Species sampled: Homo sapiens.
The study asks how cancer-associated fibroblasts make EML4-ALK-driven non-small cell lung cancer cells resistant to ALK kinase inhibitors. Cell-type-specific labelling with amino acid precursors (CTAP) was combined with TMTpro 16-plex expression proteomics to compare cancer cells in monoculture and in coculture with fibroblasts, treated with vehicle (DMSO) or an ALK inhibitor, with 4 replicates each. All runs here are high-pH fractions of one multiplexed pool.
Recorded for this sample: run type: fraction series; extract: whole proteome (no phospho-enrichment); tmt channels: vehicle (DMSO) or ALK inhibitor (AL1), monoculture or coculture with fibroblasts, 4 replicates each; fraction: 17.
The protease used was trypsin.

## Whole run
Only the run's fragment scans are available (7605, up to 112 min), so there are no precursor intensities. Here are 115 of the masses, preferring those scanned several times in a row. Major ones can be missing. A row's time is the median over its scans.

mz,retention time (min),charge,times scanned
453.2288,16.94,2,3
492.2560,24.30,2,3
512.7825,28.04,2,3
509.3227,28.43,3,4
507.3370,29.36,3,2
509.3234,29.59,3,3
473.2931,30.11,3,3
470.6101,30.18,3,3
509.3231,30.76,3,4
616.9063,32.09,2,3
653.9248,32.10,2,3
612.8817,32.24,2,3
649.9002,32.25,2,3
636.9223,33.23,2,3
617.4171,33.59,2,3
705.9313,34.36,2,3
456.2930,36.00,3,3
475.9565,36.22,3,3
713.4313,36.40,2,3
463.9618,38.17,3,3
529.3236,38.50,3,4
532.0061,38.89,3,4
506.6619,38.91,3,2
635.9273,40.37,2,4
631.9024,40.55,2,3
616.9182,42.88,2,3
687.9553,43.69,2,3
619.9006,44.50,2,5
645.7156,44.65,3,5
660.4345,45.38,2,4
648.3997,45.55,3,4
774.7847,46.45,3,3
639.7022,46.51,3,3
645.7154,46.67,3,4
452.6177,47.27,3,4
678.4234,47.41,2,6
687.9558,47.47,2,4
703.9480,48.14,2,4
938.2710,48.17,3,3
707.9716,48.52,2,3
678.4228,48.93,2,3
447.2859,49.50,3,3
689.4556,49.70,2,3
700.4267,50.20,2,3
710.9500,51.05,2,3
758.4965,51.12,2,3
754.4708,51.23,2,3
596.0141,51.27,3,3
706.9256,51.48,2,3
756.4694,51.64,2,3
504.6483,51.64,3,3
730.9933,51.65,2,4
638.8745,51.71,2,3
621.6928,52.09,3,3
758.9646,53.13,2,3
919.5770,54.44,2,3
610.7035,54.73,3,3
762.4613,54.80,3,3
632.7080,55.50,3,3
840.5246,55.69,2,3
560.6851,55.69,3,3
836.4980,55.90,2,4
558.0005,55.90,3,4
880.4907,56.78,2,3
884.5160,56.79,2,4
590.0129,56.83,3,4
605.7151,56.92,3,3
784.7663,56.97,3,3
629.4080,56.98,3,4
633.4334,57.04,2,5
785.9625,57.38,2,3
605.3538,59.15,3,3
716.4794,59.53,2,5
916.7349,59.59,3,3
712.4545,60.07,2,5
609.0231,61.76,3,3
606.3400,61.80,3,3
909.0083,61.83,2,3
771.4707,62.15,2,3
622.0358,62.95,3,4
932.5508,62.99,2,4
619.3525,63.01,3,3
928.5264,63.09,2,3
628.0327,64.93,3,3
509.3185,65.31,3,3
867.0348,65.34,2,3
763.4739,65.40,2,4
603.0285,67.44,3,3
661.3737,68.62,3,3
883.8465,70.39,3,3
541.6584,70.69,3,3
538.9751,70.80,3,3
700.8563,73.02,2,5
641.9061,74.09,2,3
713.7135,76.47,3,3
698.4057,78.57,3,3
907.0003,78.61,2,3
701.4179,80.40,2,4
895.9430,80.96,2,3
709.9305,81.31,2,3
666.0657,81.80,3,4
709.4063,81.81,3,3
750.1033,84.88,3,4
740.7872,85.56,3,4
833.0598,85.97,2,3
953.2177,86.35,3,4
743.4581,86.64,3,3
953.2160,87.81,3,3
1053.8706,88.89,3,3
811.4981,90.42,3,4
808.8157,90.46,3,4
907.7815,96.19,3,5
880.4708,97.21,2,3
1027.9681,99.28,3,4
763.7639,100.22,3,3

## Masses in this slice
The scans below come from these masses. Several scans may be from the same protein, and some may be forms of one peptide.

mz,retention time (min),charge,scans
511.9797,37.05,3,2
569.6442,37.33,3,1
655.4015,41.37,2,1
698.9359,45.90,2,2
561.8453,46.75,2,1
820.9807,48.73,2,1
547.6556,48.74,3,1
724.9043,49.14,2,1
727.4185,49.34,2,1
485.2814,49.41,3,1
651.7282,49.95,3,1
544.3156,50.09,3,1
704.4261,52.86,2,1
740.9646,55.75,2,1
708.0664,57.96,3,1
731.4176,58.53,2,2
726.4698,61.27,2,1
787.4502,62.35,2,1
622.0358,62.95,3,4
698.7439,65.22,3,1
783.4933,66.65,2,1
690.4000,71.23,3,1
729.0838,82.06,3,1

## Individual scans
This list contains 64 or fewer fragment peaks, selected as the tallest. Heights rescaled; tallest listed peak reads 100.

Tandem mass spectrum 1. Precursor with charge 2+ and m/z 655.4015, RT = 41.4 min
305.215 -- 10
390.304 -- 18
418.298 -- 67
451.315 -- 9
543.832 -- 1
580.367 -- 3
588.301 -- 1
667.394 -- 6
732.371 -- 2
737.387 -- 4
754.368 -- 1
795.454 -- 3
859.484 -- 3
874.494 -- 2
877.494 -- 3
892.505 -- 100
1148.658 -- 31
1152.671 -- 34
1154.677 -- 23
Ion assignments: 451.315 = y1, 580.367 = y2, 667.394 = y3, 795.454 = y5, 892.505 = y6, 418.298 = b1, 859.484 = b6, 874.494 = y6-H2O, 390.304 = a1, 305.215 = cleaved tag
Sequence: (tmtpro)-LPGASEK(tmtpro)
ID confidence: very strong
Other possibilities: -

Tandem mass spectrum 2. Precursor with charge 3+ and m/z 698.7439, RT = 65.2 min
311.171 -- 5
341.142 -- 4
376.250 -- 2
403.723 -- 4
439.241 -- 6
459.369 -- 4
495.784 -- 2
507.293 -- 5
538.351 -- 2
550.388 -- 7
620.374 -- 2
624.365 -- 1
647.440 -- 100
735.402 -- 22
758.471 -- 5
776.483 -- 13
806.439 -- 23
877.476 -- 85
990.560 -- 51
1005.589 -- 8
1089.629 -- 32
Ion assignments: 550.388 = y2, 647.440 = y3, 776.483 = y4, 1005.589 = y6, 376.250 = b1, 507.293 = b2, 620.374 = b3, 735.402 = b4, 806.439 = b5, 877.476 = b6, 990.560 = b7, 1089.629 = b8, 758.471 = y4-H2O
Sequence: (tmtpro)-AMLDAALVQTEPVK(tmtpro)
ID confidence: very strong
Other possibilities: -

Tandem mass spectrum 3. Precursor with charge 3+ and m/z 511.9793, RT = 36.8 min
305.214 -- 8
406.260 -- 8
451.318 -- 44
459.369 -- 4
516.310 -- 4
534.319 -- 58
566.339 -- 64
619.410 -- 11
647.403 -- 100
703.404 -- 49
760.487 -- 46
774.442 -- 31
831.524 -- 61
Ion assignments: 451.318 = y1, 703.404 = y3, 774.442 = y4, 406.260 = b1, 534.319 = b2, 647.403 = b3, 760.487 = b4, 831.524 = b5, 516.310 = b2-H2O, 619.410 = a3, 305.214 = cleaved tag
Sequence: (tmtpro)-TQLIAHDK(tmtpro)
ID confidence: very strong
Other possibilities: -

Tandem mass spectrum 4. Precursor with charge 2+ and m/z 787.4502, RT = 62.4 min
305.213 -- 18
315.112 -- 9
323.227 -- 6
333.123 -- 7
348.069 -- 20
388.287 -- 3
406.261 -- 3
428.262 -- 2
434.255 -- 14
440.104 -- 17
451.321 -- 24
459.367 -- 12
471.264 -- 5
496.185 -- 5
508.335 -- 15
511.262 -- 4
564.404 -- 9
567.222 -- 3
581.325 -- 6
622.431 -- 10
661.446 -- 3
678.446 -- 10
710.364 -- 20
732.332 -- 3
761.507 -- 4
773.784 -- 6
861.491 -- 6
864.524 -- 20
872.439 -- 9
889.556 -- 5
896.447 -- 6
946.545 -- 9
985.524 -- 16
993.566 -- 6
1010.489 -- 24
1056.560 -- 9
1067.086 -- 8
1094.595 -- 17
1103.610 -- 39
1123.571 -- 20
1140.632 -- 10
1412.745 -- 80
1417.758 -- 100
Ion assignments: 451.321 = y1, 564.404 = y2, 678.446 = y3, 864.524 = y4, 993.566 = y5, 1140.632 = y6, 434.255 = b1, 581.325 = b2, 710.364 = b3, 896.447 = b4, 1010.489 = b5, 1123.571 = b6, 406.261 = a1, 305.213 = cleaved tag
Sequence: (tmtpro)-EFEWNLK(tmtpro)
ID confidence: very strong
Other possibilities: -

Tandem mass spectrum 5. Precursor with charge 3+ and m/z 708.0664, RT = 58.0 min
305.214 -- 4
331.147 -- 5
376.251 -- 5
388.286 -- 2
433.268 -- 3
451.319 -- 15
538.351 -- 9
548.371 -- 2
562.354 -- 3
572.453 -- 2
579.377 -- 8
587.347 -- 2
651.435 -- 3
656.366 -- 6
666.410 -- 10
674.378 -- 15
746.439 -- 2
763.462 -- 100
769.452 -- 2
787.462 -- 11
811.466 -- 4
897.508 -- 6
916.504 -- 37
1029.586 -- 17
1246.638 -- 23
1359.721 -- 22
Ion assignments: 451.319 = y1, 579.377 = y2, 666.410 = y3, 763.462 = y4, 376.251 = b1, 433.268 = b2, 587.347 = b4, 674.378 = b5, 787.462 = b6, 916.504 = b7, 1029.586 = b8, 1246.638 = b10, 1359.721 = b11, 562.354 = y2-NH3, 746.439 = y4-NH3, 656.366 = b5-H2O, 769.452 = b6-H2O, 305.214 = cleaved tag
Sequence: (tmtpro)-AGPGSLELC(cam)GLPSQK(tmtpro)
ID confidence: very strong
Other possibilities: -

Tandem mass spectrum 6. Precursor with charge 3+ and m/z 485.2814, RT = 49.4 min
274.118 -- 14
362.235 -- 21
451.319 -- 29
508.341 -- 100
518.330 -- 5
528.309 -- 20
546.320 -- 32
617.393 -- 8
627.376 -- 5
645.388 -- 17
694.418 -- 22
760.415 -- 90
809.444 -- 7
Ion assignments: 451.319 = y1, 508.341 = y2, 694.418 = y3, 809.444 = y4, 362.235 = b1, 546.320 = b3, 645.388 = b4, 760.415 = b5, 528.309 = b3-H2O, 627.376 = b4-H2O, 518.330 = a3, 617.393 = a4
Sequence: (tmtpro)-GPSVDWGK(tmtpro)
ID confidence: very strong
Other possibilities: -

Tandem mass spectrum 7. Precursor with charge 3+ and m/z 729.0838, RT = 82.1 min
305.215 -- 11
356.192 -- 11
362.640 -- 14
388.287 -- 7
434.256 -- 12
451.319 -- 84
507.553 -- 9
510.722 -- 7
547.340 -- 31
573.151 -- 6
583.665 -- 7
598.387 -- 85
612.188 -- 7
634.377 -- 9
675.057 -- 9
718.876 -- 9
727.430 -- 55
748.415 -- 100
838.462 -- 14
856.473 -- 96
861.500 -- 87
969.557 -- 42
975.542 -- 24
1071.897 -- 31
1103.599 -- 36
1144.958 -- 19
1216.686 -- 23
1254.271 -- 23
Ion assignments: 451.319 = y1, 598.387 = y2, 727.430 = y3, 856.473 = y4, 969.557 = y5, 434.256 = b1, 547.340 = b2, 634.377 = b3, 748.415 = b4, 861.500 = b5, 975.542 = b6, 1103.599 = b7, 1216.686 = b8, 838.462 = y4-H2O, 356.192 = int. LNQ, 305.215 = cleaved tag
Sequence: (tmtpro)-EISNLNQLIEEFK(tmtpro)
ID confidence: very strong
Other possibilities: -

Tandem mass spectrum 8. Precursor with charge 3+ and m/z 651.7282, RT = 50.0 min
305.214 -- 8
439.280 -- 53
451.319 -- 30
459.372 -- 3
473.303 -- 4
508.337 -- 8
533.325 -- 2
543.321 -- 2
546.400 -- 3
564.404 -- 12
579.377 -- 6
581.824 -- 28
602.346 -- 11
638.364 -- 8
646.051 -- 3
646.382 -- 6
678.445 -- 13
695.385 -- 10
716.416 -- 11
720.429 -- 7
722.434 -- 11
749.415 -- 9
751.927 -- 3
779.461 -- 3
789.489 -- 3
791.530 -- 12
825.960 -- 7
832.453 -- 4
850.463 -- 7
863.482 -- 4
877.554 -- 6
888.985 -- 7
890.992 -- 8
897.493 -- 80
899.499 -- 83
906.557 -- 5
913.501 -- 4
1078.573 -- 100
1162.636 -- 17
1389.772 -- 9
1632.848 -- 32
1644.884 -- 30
Ion assignments: 451.319 = y1, 564.404 = y2, 678.445 = y3, 791.530 = y4, 906.557 = y5, 1162.636 = b8, 581.824 = b8^2, 638.364 = b9^2, 1389.772 = b10, 695.385 = b10^2, 751.927 = b11^2, 546.400 = a2, 646.051 = precursor-NH3^3, 305.214 = cleaved tag
Sequence: (tmtpro)-RLAESSVDLNLK(tmtpro)
ID confidence: moderate
Other possibilities: -

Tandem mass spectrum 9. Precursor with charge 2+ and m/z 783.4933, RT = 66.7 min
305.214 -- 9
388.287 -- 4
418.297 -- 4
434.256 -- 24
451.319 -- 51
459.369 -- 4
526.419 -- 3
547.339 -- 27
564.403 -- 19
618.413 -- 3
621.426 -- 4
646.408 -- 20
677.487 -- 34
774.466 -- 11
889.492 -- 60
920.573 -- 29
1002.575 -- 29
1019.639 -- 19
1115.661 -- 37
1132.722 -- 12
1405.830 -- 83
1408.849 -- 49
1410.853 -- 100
Ion assignments: 451.319 = y1, 564.403 = y2, 677.487 = y3, 920.573 = y5, 1019.639 = y6, 1132.722 = y7, 434.256 = b1, 547.339 = b2, 646.408 = b3, 774.466 = b4, 889.492 = b5, 1002.575 = b6, 1115.661 = b7, 618.413 = a3, 305.214 = cleaved tag
Sequence: (tmtpro)-ELVQDLLK(tmtpro)
ID confidence: very strong
Other possibilities: -

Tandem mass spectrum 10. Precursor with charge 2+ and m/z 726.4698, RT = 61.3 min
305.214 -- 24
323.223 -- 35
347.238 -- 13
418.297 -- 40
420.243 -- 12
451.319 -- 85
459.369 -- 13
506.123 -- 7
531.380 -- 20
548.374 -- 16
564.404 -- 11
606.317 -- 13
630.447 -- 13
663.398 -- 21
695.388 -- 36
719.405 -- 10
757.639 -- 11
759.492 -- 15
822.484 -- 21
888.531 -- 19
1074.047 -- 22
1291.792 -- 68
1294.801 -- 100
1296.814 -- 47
Ion assignments: 451.319 = y1, 564.404 = y2, 822.484 = y4, 418.297 = b1, 531.380 = b2, 630.447 = b3, 759.492 = b4, 888.531 = b5, 305.214 = cleaved tag
Sequence: (tmtpro)-LLVEELK(tmtpro)
ID confidence: strong
Other possibilities: (tmtpro)-LLVEEIK(tmtpro) - very weak
I/L variants: identical fragment masses.

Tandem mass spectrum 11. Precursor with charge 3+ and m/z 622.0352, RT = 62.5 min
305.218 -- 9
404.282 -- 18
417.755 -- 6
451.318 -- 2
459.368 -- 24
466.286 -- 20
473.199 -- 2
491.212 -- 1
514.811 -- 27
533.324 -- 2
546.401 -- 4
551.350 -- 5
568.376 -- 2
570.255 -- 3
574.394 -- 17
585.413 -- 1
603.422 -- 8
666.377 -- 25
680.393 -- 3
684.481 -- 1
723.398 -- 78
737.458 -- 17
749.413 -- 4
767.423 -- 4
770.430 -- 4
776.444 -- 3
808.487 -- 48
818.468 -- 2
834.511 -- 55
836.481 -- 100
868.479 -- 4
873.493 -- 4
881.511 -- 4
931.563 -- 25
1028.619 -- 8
Ion assignments: -
Sequence: unknown

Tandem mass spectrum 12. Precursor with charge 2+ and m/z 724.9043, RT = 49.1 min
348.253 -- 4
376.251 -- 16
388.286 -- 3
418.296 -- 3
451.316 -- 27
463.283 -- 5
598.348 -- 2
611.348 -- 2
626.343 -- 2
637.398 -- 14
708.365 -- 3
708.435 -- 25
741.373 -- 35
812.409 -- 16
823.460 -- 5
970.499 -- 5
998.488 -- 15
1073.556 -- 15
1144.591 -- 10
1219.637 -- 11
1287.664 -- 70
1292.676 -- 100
Ion assignments: 451.316 = y1, 637.398 = y2, 708.435 = y3, 823.460 = y4, 1073.556 = y6, 376.251 = b1, 463.283 = b2, 626.343 = b3, 741.373 = b4, 812.409 = b5, 998.488 = b6, 348.253 = a1, 598.348 = a3, 970.499 = a6
Sequence: (tmtpro)-ASYDAWK(tmtpro)
ID confidence: very strong
Other possibilities: -

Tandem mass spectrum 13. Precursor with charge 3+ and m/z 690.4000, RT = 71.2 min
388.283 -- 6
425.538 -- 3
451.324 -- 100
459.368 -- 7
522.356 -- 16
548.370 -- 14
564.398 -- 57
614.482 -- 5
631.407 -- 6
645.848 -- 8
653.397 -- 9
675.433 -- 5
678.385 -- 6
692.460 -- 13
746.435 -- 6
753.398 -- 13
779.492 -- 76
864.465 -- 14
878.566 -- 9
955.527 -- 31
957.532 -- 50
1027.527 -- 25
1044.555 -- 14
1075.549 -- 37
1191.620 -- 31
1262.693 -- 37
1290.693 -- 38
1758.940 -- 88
Ion assignments: 451.324 = y1, 564.398 = y2, 692.460 = y3, 779.492 = y4, 878.566 = y5, 1044.555 = b5, 1191.620 = b6, 1290.693 = b7, 645.848 = b7^2, 753.398 = b9^2, 675.433 = y3-NH3, 678.385 = b3-NH3, 864.465 = b4-NH3, 1027.527 = b5-NH3, 1262.693 = a7
Sequence: (tmtpro)-SRFWYFVSQLK(tmtpro)
ID confidence: very strong
Other possibilities: -

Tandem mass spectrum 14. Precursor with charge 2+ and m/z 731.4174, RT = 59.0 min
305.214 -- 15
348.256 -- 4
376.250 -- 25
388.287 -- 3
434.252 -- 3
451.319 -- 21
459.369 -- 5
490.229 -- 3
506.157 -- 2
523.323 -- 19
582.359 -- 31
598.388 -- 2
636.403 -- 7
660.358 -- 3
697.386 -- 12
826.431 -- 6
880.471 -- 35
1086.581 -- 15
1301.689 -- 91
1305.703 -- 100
Ion assignments: 451.319 = y1, 582.359 = y2, 697.386 = y3, 826.431 = y4, 1086.581 = y6, 376.250 = b1, 523.323 = b2, 636.403 = b3, 880.471 = b5, 348.256 = a1, 305.214 = cleaved tag
Sequence: (tmtpro)-AFLEDMK(tmtpro)
ID confidence: very strong
Other possibilities: -

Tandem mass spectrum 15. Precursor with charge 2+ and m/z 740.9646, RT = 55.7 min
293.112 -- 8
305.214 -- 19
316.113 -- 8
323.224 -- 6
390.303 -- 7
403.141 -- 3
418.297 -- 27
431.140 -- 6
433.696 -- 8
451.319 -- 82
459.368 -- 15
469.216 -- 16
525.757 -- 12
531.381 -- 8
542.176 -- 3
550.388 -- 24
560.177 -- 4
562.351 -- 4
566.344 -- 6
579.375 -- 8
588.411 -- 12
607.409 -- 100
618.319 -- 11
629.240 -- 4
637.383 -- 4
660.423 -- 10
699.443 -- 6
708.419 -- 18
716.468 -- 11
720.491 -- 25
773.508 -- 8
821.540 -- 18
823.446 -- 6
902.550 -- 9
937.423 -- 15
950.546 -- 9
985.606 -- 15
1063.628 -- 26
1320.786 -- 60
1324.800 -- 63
Ion assignments: 451.319 = y1, 579.375 = y2, 708.419 = y3, 950.546 = y5, 1063.628 = y6, 418.297 = b1, 531.381 = b2, 660.423 = b3, 773.508 = b4, 902.550 = b5, 562.351 = y2-NH3, 390.303 = a1, 305.214 = cleaved tag
Sequence: (tmtpro)-IIELEQK(tmtpro)
ID confidence: very strong
Other possibilities: -

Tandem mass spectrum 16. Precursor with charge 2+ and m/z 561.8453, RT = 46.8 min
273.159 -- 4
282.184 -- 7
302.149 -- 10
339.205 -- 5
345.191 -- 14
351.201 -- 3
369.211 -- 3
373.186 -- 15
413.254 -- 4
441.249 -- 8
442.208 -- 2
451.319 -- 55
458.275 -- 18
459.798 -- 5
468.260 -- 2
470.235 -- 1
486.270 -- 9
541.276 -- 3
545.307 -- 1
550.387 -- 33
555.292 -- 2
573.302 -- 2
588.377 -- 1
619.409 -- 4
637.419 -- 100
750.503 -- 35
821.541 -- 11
Ion assignments: 451.319 = y1, 550.387 = y2, 637.419 = y3, 750.503 = y4, 821.541 = y5, 459.798 = y6^2, 302.149 = b3, 373.186 = b4, 486.270 = b5, 573.302 = b6, 619.409 = y3-H2O, 468.260 = b5-H2O, 555.292 = b6-H2O, 345.191 = a4, 458.275 = a5, 545.307 = a6, 339.205 = int. GPAL, 369.211 = int. PALS
Sequence: FGPALSVK(tmtpro)
ID confidence: very strong
Other possibilities: -

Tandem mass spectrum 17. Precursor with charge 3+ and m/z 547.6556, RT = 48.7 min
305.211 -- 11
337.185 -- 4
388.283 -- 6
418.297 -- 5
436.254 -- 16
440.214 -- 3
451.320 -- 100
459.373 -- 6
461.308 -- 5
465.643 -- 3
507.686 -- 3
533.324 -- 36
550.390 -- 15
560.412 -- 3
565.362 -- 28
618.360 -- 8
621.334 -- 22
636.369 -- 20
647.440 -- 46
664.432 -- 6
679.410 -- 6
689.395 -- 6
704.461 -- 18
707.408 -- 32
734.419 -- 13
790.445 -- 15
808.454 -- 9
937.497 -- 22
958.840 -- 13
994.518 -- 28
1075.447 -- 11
Ion assignments: 451.320 = y1, 550.390 = y2, 647.440 = y3, 704.461 = y4, 436.254 = b1, 636.369 = b3, 707.408 = b4, 808.454 = b5, 937.497 = b6, 994.518 = b7, 618.360 = b3-H2O, 689.395 = b4-H2O, 790.445 = b5-H2O, 679.410 = a4
Sequence: (tmtpro)-MISATEGPVK(tmtpro)
ID confidence: very strong
Other possibilities: -

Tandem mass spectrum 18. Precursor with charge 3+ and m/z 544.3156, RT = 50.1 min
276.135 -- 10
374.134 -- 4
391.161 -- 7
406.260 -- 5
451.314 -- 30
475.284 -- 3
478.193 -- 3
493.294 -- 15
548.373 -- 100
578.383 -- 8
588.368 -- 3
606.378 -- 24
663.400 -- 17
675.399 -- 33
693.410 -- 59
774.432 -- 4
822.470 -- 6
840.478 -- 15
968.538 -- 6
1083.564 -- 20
Ion assignments: 548.373 = y2, 663.400 = y3, 406.260 = b1, 493.294 = b2, 606.378 = b3, 693.410 = b4, 840.478 = b5, 968.538 = b6, 1083.564 = b7, 774.432 = y4-NH3, 475.284 = b2-H2O, 588.368 = b3-H2O, 675.399 = b4-H2O, 822.470 = b5-H2O, 578.383 = a3, 276.135 = int. FQ, 391.161 = int. FQD, 478.193 = int. SFQD
Sequence: (tmtpro)-TSLSFQDPK(tmtpro)
ID confidence: very strong
Other possibilities: -

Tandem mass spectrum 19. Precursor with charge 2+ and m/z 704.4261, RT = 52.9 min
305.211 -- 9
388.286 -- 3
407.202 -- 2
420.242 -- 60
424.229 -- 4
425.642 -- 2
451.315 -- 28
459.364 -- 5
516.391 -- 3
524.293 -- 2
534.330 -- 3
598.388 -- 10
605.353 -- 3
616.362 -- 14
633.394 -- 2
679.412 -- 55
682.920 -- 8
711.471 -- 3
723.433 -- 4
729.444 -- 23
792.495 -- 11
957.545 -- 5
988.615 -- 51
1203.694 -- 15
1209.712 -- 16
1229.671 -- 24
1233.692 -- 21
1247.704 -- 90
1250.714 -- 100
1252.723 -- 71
Ion assignments: 451.315 = y1, 679.412 = y3, 792.495 = y4, 988.615 = y6, 420.242 = b1, 616.362 = b3, 729.444 = b4, 957.545 = b6
Sequence: (tmtpro)-DPVLPMK(tmtpro)
ID confidence: strong
Other possibilities: -

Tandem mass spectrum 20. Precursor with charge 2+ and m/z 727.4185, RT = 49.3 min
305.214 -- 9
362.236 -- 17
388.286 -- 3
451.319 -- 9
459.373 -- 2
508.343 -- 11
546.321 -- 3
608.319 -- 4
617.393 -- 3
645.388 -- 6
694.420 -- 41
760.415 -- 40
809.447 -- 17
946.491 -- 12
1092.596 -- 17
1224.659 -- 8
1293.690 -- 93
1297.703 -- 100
Same neutral mass as scan 6, in a different charge state and at about the same time. The peaks in common include scan 6's b1, b3, b4, b5, y1, y2, y3 and y4.
Ion assignments: 451.319 = y1, 508.343 = y2, 694.420 = y3, 809.447 = y4, 1092.596 = y7, 362.236 = b1, 546.321 = b3, 645.388 = b4, 760.415 = b5, 946.491 = b6, 617.393 = a4, 305.214 = cleaved tag
Sequence: (tmtpro)-GPSVDWGK(tmtpro)
ID confidence: very strong
Other possibilities: -

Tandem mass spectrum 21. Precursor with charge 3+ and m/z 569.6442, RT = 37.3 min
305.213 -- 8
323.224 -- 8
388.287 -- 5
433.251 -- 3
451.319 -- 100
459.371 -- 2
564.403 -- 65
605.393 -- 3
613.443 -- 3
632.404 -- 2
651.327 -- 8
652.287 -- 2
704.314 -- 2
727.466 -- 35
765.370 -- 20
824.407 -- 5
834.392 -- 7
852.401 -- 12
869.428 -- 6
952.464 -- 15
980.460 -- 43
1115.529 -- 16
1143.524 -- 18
Ion assignments: 451.319 = y1, 564.403 = y2, 727.466 = y3, 433.251 = b3, 651.327 = b5, 765.370 = b6, 852.401 = b7, 980.460 = b8, 1143.524 = b9, 834.392 = b7-H2O, 824.407 = a7, 952.464 = a8, 1115.529 = a9, 305.213 = cleaved tag
Sequence: LYRSMNSQYLK(tmtpro)
ID confidence: very strong
Other possibilities: -

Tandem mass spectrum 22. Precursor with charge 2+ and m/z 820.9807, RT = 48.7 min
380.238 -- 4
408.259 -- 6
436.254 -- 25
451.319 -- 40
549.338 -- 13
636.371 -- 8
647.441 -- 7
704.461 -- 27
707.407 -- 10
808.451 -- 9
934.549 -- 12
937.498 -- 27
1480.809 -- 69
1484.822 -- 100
The same neutral mass as scan 17, in a different charge state and at about the same time. Shared peaks include that scan's b1, b3, b4, b5, b6, y1, y3 and y4.
Ion assignments: 451.319 = y1, 647.441 = y3, 704.461 = y4, 934.549 = y6, 436.254 = b1, 549.338 = b2, 636.371 = b3, 707.407 = b4, 808.451 = b5, 937.498 = b6, 408.259 = a1
Sequence: (tmtpro)-MISATEGPVK(tmtpro)
ID confidence: very strong
Other possibilities: -

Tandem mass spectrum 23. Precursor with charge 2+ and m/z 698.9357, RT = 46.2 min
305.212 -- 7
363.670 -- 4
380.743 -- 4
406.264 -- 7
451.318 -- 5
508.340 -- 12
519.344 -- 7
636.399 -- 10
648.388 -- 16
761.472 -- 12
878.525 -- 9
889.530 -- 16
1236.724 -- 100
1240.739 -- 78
Ion assignments: 451.318 = y1, 508.340 = y2, 636.399 = y3, 878.525 = y5, 406.264 = b1, 519.344 = b2, 648.388 = b3, 761.472 = b4, 889.530 = b5, 305.212 = cleaved tag
Sequence: (tmtpro)-TLEIQGK(tmtpro)
ID confidence: very strong
Other possibilities: -

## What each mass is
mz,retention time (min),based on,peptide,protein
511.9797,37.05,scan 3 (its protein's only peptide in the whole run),(tmtpro)-TQLIAHDK(tmtpro),DCAF7 (rests on one peptide)
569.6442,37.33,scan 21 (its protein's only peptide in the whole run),LYRSMNSQYLK(tmtpro),CTSA (rests on one peptide)
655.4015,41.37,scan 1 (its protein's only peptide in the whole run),(tmtpro)-LPGASEK(tmtpro),NOL9 (rests on one peptide)
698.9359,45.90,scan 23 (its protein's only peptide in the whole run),(tmtpro)-TLEIQGK(tmtpro),RAB43 (rests on one peptide)
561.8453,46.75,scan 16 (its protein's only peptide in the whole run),FGPALSVK(tmtpro),PABPC1 (or a close relative) (rests on one peptide)
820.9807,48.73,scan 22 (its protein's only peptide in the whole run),(tmtpro)-MISATEGPVK(tmtpro),MEAK7 (rests on one peptide)
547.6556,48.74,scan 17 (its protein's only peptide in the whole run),(tmtpro)-MISATEGPVK(tmtpro),MEAK7 (rests on one peptide)
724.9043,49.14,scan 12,(tmtpro)-ASYDAWK(tmtpro),UBR4
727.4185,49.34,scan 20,(tmtpro)-GPSVDWGK(tmtpro),UGP2
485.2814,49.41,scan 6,(tmtpro)-GPSVDWGK(tmtpro),UGP2
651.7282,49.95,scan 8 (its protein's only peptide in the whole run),(tmtpro)-RLAESSVDLNLK(tmtpro) (uncertain),"ATG7, if the peptide is right (rests on one peptide)"
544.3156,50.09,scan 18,(tmtpro)-TSLSFQDPK(tmtpro),NES
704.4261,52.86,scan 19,(tmtpro)-DPVLPMK(tmtpro),PDS5A
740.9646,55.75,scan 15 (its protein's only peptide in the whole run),(tmtpro)-IIELEQK(tmtpro),SPECC1 (rests on one peptide)
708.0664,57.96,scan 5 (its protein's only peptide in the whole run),(tmtpro)-AGPGSLELC(cam)GLPSQK(tmtpro),RRP1B (rests on one peptide)
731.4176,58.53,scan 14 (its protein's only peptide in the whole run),(tmtpro)-AFLEDMK(tmtpro),THUMPD1 (rests on one peptide)
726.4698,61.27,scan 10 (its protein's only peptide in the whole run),(tmtpro)-LLVEELK(tmtpro),MRPL44 (or a close relative) (rests on one peptide)
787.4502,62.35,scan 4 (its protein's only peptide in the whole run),(tmtpro)-EFEWNLK(tmtpro),YTHDF1 (rests on one peptide)
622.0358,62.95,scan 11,not assigned,-
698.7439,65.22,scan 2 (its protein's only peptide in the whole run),(tmtpro)-AMLDAALVQTEPVK(tmtpro),PLEKHA5 (rests on one peptide)
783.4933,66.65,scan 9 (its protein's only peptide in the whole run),(tmtpro)-ELVQDLLK(tmtpro),SEC24A (rests on one peptide)
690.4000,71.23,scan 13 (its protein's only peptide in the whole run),(tmtpro)-SRFWYFVSQLK(tmtpro),RPL18A (rests on one peptide)
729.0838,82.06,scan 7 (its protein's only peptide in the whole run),(tmtpro)-EISNLNQLIEEFK(tmtpro),GOLGB1 (rests on one peptide)